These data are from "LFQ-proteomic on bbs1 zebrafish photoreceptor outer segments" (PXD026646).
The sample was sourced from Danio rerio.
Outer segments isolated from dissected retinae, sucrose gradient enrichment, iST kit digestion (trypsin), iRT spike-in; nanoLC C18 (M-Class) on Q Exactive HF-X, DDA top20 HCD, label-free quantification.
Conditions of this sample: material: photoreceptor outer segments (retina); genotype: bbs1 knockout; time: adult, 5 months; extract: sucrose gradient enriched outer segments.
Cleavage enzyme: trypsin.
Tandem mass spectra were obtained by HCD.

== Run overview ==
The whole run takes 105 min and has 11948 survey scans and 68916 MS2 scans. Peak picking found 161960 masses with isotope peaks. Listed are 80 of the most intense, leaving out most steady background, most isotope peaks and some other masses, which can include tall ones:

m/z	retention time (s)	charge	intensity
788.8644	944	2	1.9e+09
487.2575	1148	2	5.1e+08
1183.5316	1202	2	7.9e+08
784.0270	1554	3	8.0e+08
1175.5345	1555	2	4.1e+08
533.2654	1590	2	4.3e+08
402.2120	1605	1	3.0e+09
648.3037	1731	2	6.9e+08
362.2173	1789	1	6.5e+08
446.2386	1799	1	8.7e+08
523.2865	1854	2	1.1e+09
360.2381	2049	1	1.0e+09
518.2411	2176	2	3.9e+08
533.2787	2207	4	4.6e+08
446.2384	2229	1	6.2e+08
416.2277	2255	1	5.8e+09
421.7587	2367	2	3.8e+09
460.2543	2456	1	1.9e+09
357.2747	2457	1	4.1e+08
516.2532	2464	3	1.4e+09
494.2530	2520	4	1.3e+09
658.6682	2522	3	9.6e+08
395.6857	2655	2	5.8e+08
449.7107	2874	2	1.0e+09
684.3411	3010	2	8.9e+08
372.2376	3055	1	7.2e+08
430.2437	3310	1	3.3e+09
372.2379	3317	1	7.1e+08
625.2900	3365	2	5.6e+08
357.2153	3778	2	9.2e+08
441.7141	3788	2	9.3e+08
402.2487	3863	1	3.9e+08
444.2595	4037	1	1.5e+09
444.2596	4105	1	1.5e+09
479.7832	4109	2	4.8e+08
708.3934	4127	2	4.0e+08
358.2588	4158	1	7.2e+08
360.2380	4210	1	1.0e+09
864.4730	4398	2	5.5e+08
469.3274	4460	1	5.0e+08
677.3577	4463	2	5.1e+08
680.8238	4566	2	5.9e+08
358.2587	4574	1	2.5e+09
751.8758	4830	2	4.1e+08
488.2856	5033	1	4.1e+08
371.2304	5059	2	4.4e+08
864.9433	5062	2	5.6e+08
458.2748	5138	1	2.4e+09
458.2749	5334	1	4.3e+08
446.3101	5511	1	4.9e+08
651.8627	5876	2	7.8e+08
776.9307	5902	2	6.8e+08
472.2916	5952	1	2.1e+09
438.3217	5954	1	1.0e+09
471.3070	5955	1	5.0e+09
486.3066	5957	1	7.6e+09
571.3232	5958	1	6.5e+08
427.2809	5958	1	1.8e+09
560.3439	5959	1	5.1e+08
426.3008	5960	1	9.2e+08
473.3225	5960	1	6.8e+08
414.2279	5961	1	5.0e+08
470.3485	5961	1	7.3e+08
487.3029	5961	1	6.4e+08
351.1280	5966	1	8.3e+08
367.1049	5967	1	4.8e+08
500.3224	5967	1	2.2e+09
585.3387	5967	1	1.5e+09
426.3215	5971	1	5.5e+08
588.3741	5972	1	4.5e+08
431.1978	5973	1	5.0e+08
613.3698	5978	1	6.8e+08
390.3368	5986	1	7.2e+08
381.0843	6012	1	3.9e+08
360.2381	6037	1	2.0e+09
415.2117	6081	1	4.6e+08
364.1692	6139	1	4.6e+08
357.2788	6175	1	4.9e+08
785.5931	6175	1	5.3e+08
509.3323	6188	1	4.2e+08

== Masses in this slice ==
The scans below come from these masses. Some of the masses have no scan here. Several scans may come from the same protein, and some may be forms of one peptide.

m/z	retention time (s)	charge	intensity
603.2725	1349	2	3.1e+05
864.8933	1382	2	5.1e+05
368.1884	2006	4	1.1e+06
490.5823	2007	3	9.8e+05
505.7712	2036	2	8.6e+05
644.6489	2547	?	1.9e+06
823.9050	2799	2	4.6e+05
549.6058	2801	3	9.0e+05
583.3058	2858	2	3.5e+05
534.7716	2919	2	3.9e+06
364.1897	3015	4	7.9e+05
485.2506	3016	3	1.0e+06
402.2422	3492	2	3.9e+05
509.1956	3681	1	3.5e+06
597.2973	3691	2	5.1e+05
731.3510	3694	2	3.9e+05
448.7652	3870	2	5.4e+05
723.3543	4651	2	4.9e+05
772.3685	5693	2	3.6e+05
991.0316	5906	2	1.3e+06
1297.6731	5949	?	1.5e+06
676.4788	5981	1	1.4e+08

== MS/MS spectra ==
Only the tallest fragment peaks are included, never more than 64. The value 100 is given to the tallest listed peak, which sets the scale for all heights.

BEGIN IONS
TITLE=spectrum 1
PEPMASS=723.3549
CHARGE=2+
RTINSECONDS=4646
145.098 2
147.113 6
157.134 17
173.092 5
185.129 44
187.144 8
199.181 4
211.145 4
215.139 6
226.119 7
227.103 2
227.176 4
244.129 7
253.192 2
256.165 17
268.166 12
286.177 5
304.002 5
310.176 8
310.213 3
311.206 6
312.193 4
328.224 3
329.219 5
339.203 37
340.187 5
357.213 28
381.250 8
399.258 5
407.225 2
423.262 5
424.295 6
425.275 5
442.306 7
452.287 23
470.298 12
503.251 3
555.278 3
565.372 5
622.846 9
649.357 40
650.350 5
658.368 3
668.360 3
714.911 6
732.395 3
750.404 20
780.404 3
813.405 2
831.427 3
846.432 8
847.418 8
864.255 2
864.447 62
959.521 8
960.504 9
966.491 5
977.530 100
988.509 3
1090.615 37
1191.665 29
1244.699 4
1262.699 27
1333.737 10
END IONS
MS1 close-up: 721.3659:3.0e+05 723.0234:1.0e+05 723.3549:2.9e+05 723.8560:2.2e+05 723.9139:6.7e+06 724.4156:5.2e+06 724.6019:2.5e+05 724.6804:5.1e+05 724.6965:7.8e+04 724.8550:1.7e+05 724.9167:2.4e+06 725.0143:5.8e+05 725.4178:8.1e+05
Best candidate: SSASFSVIEMPYK
Match confidence: fairly confident
Protein: Integrin alpha V (itgav, Q3LTM3)
Assignments: y1 +K (147.113), y2 +Y (310.176), y3 +P (407.225), y6 +IEM (780.404), y8 +SV (966.491)
Probably mixed in: IAATILNTPELYK (2+, m/z 723.91): b2 (185.129), b3 (256.165), b4 (357.213), y3 (423.262), b5 (470.298), y5 (649.357), y6 (750.404), y7 (864.447), y8 (977.530), y9 (1090.615), y10 (1191.665), y11 (1262.699), y12 (1333.737)

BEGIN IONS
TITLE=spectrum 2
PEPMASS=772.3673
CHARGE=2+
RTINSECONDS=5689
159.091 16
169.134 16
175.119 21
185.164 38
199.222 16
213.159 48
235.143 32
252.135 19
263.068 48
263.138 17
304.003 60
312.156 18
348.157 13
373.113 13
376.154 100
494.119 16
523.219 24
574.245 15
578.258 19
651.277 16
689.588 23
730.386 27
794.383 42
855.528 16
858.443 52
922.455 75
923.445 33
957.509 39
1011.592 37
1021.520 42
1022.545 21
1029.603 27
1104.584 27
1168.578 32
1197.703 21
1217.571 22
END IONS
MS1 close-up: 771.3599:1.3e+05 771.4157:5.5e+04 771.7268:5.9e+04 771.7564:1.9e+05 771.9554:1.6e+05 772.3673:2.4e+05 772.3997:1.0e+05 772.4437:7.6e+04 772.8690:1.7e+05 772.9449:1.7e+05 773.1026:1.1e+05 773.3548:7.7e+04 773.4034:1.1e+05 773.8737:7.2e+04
Best candidate: M[+15.9949]DLFVGAPLFM[+15.9949]DR
Match confidence: confident
Protein: Integrin alpha V (itgav, Q3LTM3)
Assignments: y1 +R (175.119), y6 (794.383), y8 +GA (922.455), y9 +V (1021.520), y10 +F (1168.578), b2 +M[+15.9949]D (263.068), b3 +L (376.154), b4 +F (523.219), y6-CH4SO (730.386), y8-CH4SO (858.443), y9-CH4SO (957.509), y10-CH4SO (1104.584), b3-CH4SO (312.156), a3 (348.157)

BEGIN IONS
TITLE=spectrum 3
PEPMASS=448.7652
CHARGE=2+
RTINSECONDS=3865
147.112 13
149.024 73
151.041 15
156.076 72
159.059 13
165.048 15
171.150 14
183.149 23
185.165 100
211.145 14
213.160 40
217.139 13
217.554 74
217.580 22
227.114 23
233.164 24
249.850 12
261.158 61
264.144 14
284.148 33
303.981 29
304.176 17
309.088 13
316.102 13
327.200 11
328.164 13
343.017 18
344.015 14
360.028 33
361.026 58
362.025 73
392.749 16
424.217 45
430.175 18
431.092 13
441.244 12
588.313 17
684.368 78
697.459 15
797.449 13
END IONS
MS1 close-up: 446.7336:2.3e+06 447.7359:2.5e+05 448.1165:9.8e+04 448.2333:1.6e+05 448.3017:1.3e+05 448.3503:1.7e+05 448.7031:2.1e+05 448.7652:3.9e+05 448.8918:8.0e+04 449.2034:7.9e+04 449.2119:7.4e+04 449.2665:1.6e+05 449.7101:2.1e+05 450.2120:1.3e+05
Best candidate: VLFLYNK
Match confidence: fairly confident
Protein: Integrin alpha V (itgav, Q3LTM3)
Assignments: y1 +K (147.112), y2 +N (261.158), y3 +Y (424.217), y5 +FL (684.368), y6 +L (797.449), b2 +VL (213.160), a2 (185.165)

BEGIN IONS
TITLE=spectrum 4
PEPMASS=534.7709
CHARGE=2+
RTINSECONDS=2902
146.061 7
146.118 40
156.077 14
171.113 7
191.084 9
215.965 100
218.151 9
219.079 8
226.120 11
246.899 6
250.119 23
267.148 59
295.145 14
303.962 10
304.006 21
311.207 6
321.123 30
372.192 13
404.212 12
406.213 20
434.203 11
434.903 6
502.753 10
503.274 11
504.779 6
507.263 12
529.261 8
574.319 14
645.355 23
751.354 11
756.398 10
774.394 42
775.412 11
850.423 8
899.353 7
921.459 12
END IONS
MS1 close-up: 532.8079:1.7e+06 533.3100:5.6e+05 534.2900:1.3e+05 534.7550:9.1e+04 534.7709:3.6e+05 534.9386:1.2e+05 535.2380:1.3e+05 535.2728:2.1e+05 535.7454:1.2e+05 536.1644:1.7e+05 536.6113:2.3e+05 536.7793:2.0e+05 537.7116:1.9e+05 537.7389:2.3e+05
Best candidate: FFEAAVGEAK
Match confidence: confident
Protein: NADH dehydrogenase [ubiquinone] 1 alpha subcomplex subunit 9, mitochondrial (ndufa9a, A8E515)
Assignments: y2 +AK (218.151), y4 +GE (404.212), y5 +V (503.274), y6 +A (574.319), y7 +A (645.355), y8 +E (774.394), y9 +F (921.459), b2 +FF (295.145), y8-H2O (756.398), a2 (267.148)

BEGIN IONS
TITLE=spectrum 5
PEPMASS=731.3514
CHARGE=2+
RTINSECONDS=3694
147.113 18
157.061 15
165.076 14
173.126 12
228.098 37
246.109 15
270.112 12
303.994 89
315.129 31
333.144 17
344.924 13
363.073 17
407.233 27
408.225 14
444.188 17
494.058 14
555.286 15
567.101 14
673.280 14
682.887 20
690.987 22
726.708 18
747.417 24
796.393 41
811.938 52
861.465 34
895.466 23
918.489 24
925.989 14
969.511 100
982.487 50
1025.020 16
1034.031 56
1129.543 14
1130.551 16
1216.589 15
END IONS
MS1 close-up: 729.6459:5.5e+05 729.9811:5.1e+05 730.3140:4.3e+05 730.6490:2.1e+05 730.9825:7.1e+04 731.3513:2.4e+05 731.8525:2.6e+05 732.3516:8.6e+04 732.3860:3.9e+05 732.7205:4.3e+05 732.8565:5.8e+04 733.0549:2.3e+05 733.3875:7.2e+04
Against scan 1, the neutral mass is about 15.99 Da heavier. Shared peaks include that scan's y1 and y3. Shifted by that mass: that scan's y6 to 796.393, y8 to 982.487.
Best candidate: SSASFSVIEM[+15.9949]PYK
Match confidence: confident
Protein: Integrin alpha V (itgav, Q3LTM3)
Assignments: y1 +K (147.113), y3 +PY (407.233), y6 +IEM[+15.9949] (796.393), y7 +V (895.466), y8 +S (982.487), y9 +F (1129.543), y10 +S (1216.589), b3 +SSA (246.109), b4 +S (333.144), y8-CH4SO (918.489), b2-H2O (157.061), b3-H2O (228.098), b4-H2O (315.129), y9 iso1 (1130.551)

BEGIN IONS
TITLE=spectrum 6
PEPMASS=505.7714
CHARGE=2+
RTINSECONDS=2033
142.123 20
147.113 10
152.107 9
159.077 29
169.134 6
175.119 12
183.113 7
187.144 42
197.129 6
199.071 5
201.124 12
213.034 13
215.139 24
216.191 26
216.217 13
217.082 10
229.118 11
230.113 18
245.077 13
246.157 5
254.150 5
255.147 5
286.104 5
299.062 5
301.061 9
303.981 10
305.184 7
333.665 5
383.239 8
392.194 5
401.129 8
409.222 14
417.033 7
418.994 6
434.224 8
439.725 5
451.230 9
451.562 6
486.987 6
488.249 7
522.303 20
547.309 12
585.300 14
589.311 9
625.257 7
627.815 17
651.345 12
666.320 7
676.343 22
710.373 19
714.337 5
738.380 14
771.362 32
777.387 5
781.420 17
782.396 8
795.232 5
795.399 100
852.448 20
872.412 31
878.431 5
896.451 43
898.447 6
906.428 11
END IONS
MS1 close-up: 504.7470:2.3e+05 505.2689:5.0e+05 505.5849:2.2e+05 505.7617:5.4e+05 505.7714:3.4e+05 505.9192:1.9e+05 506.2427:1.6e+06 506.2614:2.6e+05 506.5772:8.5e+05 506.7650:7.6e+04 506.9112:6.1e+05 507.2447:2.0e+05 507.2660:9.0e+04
Best candidate: LTGSEIYAR selected as M+1
Match confidence: confident
Protein: Integrin alpha V (itgav, Q3LTM3)
Assignments: y1 +R (175.119), y2 +A (246.157), y3 +Y (409.222), y4 +I (522.303), y5 +E (651.345), y6 +S (738.380), y7 +G (795.399), y8 +T (896.451), b2 +LT (215.139), y3-NH3 (392.194), y7-H2O (777.387), y8-H2O (878.431), y8-H2O++ (439.725), b2-H2O (197.129), b3-H2O (254.150), a2 (187.144)

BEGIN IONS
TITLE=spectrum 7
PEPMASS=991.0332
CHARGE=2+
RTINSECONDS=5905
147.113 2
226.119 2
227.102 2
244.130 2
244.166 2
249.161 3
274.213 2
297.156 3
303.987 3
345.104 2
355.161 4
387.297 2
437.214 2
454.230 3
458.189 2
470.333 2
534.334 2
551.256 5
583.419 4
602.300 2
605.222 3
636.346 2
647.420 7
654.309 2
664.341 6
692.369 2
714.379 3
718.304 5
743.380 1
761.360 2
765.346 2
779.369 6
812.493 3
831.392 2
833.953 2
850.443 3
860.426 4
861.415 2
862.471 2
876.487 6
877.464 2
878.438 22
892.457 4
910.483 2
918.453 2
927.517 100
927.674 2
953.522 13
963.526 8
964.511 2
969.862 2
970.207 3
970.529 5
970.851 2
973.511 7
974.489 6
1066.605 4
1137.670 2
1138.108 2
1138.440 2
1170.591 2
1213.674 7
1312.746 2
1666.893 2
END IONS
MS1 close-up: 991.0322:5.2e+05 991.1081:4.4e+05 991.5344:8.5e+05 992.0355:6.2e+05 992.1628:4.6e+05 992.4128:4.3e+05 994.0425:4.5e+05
Best candidate: GVSAPEQVFLPIANWQPK
Match confidence: fairly confident
Protein: Integrin alpha V (itgav, Q3LTM3)
Assignments: y1 +K (147.113), y2 +P (244.166), y6 (743.380), y8 +PI (953.522), y9 +L (1066.605), y10 +F (1213.674), y11 +V (1312.746), y14 +PEQ (1666.893), y14++ (833.953), b3 +GVS (244.130), b3-H2O (226.119), b4-H2O (297.156)

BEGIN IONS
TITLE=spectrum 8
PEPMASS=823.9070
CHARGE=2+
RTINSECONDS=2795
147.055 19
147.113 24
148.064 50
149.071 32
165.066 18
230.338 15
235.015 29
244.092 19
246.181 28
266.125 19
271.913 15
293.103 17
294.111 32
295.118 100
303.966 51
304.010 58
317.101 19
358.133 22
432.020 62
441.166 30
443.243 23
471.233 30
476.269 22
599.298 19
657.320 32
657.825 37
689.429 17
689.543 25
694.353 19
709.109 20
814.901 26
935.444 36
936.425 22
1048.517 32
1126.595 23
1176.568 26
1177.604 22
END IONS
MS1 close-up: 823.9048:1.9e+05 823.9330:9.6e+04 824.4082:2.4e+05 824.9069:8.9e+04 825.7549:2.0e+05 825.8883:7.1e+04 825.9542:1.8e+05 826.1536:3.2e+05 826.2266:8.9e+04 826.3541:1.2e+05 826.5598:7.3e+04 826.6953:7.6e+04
Best candidate: FSVHQLSEQDTEVK
Match confidence: confident
Protein: Integrin alpha V (itgav, Q3LTM3)
Assignments: y1 +K (147.113), y2 +V (246.181), y4 +TE (476.269), y8 (935.444), y9 +L (1048.517), y10 +Q (1176.568), y11++ +H (657.320), b4 (471.233), b5 +Q (599.298), b6-H2O (694.353), a4 (443.243), p-H2O++ (814.901), y11++ iso1 (657.825)

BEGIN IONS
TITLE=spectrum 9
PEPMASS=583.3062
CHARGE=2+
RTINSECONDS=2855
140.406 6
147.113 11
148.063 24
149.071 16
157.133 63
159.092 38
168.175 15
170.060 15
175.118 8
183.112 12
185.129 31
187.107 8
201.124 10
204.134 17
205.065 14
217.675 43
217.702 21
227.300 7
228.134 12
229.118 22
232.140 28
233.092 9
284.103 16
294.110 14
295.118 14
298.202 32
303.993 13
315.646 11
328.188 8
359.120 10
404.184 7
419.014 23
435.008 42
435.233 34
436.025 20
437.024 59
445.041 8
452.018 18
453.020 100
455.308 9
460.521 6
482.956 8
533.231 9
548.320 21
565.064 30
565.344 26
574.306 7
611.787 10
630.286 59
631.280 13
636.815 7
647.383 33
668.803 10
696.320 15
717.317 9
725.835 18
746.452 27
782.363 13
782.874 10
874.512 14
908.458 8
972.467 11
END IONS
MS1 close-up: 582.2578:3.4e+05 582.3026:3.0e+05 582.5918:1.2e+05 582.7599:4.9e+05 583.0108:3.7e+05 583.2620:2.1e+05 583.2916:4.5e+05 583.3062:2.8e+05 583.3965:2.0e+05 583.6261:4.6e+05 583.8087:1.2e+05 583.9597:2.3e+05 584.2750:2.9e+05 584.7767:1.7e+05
Best candidate: M[+15.9949]GSQVVIPYR
Match confidence: fairly confident
Protein: NADH dehydrogenase [ubiquinone] 1 alpha subcomplex subunit 9, mitochondrial (ndufa9a, A8E515)
Assignments: y1 +R (175.118), y3 +PY (435.233), y4 +I (548.320), y5 +V (647.383), y6 +V (746.452), y7 +Q (874.512), b2 +M[+15.9949]G (205.065)

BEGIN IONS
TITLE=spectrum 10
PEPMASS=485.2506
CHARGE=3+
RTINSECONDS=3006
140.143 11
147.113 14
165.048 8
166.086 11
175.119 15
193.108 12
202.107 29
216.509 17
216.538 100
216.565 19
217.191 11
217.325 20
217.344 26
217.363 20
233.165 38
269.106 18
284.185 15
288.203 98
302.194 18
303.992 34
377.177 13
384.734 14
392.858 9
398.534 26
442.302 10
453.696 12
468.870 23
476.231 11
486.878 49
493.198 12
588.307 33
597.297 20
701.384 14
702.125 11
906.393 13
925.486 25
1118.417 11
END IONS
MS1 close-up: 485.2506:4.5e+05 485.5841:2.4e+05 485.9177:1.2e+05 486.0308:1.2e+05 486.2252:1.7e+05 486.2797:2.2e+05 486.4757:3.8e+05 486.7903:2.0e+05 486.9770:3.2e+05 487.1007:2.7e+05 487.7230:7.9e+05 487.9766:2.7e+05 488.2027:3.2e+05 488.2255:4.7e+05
Best candidate: FIHMSHLNADIR
Match confidence: confident
Protein: NADH dehydrogenase [ubiquinone] 1 alpha subcomplex subunit 9, mitochondrial (ndufa9a, A8E515)
Assignments: y1 +R (175.119), y2 +I (288.203), y5 +NAD (588.307), y6 +L (701.384), y8 +SH (925.486), y10++ +HM (597.297), y10+++ (398.534), b6++ (377.177), a2 (233.165), HMSH internal (493.198)

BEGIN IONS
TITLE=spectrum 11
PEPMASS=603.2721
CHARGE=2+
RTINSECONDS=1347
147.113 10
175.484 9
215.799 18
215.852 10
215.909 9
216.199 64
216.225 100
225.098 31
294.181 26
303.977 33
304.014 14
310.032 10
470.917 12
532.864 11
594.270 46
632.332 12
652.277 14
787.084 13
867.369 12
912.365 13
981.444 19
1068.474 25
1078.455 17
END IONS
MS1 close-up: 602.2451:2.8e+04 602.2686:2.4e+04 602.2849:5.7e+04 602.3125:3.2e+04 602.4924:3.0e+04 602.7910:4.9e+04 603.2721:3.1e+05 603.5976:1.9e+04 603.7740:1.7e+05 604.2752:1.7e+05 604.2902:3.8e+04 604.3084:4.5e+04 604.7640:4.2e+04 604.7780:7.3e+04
Best candidate: HSNGQQMEFK
Match confidence: confident
Protein: Integrin alpha V (itgav, Q3LTM3)
Assignments: y1 +K (147.113), y2 +F (294.181), y8 (981.444), y9 +S (1068.474), b2 +HS (225.098), b6 (652.277), b8 +ME (912.365), p-H2O++ (594.270)

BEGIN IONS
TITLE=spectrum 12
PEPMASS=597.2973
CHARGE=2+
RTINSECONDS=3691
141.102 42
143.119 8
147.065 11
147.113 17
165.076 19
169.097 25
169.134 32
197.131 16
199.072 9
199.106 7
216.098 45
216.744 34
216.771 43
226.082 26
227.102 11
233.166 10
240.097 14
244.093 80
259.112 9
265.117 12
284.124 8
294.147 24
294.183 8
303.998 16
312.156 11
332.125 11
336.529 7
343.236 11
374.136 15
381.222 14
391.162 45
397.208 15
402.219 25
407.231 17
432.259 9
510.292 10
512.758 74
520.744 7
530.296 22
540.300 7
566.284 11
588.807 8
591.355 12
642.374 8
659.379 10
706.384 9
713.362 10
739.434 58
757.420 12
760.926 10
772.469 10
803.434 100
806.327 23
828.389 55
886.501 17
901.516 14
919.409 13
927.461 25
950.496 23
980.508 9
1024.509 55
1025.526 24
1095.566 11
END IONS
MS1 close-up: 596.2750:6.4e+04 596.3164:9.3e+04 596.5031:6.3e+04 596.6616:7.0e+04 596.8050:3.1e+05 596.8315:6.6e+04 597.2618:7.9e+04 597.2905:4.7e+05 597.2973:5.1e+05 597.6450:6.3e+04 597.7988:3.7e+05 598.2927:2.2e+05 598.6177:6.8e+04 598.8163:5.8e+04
Best candidate: NEFPDAIIM[+15.9949]K
Match confidence: confident
Protein: NADH dehydrogenase [ubiquinone] 1 alpha subcomplex subunit 9, mitochondrial (ndufa9a, A8E515)
Assignments: y1 +K (147.113), y2 +M[+15.9949] (294.147), y3 +I (407.231), y5 +AI (591.355), y6 +D (706.384), y7 +P (803.434), y7++ (402.219), y8 +F (950.496), b2 +NE (244.093), b3 +F (391.162), y3-CH4SO (343.236), y7-CH4SO (739.434), y8-CH4SO (886.501), b2-H2O (226.082), b3-NH3 (374.136), a2 (216.098), PDA internal (284.124), PDAI internal (397.208), PDAII internal (510.292)

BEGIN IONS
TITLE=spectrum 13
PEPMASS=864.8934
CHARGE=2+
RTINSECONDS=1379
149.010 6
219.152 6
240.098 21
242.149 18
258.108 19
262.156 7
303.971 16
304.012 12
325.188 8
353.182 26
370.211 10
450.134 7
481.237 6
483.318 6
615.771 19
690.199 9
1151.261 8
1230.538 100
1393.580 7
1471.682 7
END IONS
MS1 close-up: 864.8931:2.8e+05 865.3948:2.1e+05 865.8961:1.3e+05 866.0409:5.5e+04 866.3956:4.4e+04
Best candidate: EQLQPQENGDRNTEA
Match confidence: tentative
Protein: Integrin alpha V (itgav, Q3LTM3), if the peptide is right
Assignments: y11 (1230.538), y11++ (615.771), y13 +LQ (1471.682), b2 +EQ (258.108), b2-H2O (240.098), b3-H2O (353.182), b4-H2O (481.237), QL internal (242.149), QLQ internal (370.211)

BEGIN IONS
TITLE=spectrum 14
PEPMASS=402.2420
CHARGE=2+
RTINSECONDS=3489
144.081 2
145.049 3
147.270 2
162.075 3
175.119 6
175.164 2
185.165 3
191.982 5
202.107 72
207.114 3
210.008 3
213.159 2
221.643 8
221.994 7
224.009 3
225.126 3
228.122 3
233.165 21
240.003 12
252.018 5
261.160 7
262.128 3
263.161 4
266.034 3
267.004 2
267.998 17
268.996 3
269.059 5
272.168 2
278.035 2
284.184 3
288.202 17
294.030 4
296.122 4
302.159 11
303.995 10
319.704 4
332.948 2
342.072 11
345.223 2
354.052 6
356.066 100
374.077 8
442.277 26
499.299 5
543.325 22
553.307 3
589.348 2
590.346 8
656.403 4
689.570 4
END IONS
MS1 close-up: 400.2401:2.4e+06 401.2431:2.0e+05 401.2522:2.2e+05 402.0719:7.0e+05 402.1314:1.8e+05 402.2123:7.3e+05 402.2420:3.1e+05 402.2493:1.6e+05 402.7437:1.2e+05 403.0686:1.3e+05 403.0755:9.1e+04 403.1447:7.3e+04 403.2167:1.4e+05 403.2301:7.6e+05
Best candidate: FLTPLGR
Match confidence: fairly confident
Protein: Serine/threonine-protein phosphatase PGAM5, mitochondrial (pgam5, Q502L2)
Assignments: y1 +R (175.119), y3 +LG (345.223), y4 +P (442.277), y4++ (221.643), y5 +T (543.325), y5++ (272.168), y6 +L (656.403), b2 +FL (261.160), y5-H2O++ (263.161), y6-H2O++ (319.704), a2 (233.165)

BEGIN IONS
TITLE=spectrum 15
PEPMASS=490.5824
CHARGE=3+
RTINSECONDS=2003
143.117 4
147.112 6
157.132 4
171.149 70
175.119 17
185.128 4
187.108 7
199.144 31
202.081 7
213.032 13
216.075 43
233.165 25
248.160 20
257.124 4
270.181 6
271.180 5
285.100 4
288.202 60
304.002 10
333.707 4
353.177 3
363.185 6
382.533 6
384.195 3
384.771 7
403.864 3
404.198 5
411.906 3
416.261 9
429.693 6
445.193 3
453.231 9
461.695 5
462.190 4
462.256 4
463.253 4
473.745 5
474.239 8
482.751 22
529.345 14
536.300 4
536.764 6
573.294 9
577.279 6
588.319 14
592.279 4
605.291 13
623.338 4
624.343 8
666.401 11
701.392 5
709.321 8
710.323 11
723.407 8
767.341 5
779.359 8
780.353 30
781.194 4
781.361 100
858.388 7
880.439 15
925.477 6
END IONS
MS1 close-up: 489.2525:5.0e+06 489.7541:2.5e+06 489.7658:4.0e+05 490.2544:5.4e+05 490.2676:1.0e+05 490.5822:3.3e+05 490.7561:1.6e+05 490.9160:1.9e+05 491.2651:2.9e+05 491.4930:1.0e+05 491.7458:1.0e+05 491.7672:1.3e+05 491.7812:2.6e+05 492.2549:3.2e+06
Relative to scan 10, the neutral mass is about 16.00 Da heavier. Recurring here: that scan's y1, y2, y5, y6 and y8. Moved by the same mass, divided by the ion's charge: that scan's y10++ to 605.291, y10+++ to 403.864.
Best candidate: FIHM[+15.9949]SHLNADIR
Match confidence: confident
Protein: NADH dehydrogenase [ubiquinone] 1 alpha subcomplex subunit 9, mitochondrial (ndufa9a, A8E515)
Assignments: y1 +R (175.119), y2 +I (288.202), y5 +NAD (588.319), y6 +L (701.392), y8 +SH (925.477), y8++ (463.253), y9++ +M[+15.9949] (536.764), y10++ +H (605.291), y10+++ (403.864), y2-NH3 (271.180), y10-CH4SO++ (573.294), a2 (233.165), y10+++ iso1 (404.198)

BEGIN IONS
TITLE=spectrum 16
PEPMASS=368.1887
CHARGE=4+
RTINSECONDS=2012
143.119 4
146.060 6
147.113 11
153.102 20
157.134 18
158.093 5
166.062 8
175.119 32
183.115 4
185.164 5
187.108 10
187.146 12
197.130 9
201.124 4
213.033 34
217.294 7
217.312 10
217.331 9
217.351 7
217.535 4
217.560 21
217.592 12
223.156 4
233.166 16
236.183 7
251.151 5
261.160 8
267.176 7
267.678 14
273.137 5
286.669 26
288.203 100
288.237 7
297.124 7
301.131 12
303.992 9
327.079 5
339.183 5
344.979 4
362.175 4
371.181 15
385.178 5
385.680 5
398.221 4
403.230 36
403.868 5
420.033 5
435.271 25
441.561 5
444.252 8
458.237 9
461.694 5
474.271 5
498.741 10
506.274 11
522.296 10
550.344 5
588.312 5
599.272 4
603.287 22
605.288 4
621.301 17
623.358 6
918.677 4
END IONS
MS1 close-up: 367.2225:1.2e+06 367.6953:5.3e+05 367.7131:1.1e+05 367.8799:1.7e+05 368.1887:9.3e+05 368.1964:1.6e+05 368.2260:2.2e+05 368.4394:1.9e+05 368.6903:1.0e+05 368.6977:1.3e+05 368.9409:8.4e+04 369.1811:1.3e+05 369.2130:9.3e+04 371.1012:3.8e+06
Same neutral mass as scan 15, in a different charge state and at about the same time. Recurring here: that scan's y1, y2, y5, y10++ and y10+++.
Best candidate: FIHM[+15.9949]SHLNADIR
Match confidence: confident
Protein: NADH dehydrogenase [ubiquinone] 1 alpha subcomplex subunit 9, mitochondrial (ndufa9a, A8E515)
Assignments: y1 +R (175.119), y2 +I (288.203), y3 +D (403.230), y4 +A (474.271), y5 +N (588.312), y10++ (605.288), y10+++ (403.868), y11+++ +I (441.561), b2 +FI (261.160), b3 +H (398.221), b6++ +M[+15.9949]SH (385.178), b8++ +LN (498.741), y1-NH3 (158.093), a2 (233.166)

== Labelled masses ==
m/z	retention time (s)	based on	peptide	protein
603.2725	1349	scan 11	HSNGQQMEFK	itgav
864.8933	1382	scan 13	EQLQPQENGDRNTEA (uncertain)	itgav, if the peptide is right
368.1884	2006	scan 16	FIHM[+15.9949]SHLNADIR	ndufa9a
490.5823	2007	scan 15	FIHM[+15.9949]SHLNADIR	ndufa9a
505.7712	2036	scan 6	LTGSEIYAR selected as M+1	itgav
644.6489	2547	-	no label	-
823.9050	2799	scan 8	FSVHQLSEQDTEVK	itgav
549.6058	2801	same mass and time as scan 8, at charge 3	FSVHQLSEQDTEVK	itgav
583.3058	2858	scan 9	M[+15.9949]GSQVVIPYR	ndufa9a
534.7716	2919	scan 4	FFEAAVGEAK	ndufa9a
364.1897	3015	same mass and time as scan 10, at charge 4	FIHMSHLNADIR	ndufa9a
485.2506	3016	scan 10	FIHMSHLNADIR	ndufa9a
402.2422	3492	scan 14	FLTPLGR	pgam5
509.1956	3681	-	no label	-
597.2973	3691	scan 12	NEFPDAIIM[+15.9949]K	ndufa9a
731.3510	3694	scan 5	SSASFSVIEM[+15.9949]PYK	itgav
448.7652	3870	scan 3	VLFLYNK	itgav
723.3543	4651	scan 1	SSASFSVIEMPYK	itgav
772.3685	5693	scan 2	M[+15.9949]DLFVGAPLFM[+15.9949]DR	itgav
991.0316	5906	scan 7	GVSAPEQVFLPIANWQPK	itgav
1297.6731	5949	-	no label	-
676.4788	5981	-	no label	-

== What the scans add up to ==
- Scans 1, 2, 3, 5, 6, 7, 8 and 11: 7 peptides of Integrin alpha V (itgav, Q3LTM3). These scans cover residues 106-115, 316-328, 357-365, 536-542, 724-737, 771-788 and 949-961 of its 1045 residues. Scan 13 may belong here too.
- Scans 4, 9, 10, 12, 15 and 16: 4 peptides of NADH dehydrogenase [ubiquinone] 1 alpha subcomplex subunit 9, mitochondrial (ndufa9a, A8E515). These scans cover residues 78-87, 166-177, 195-204 and 364-373 of its 380 residues.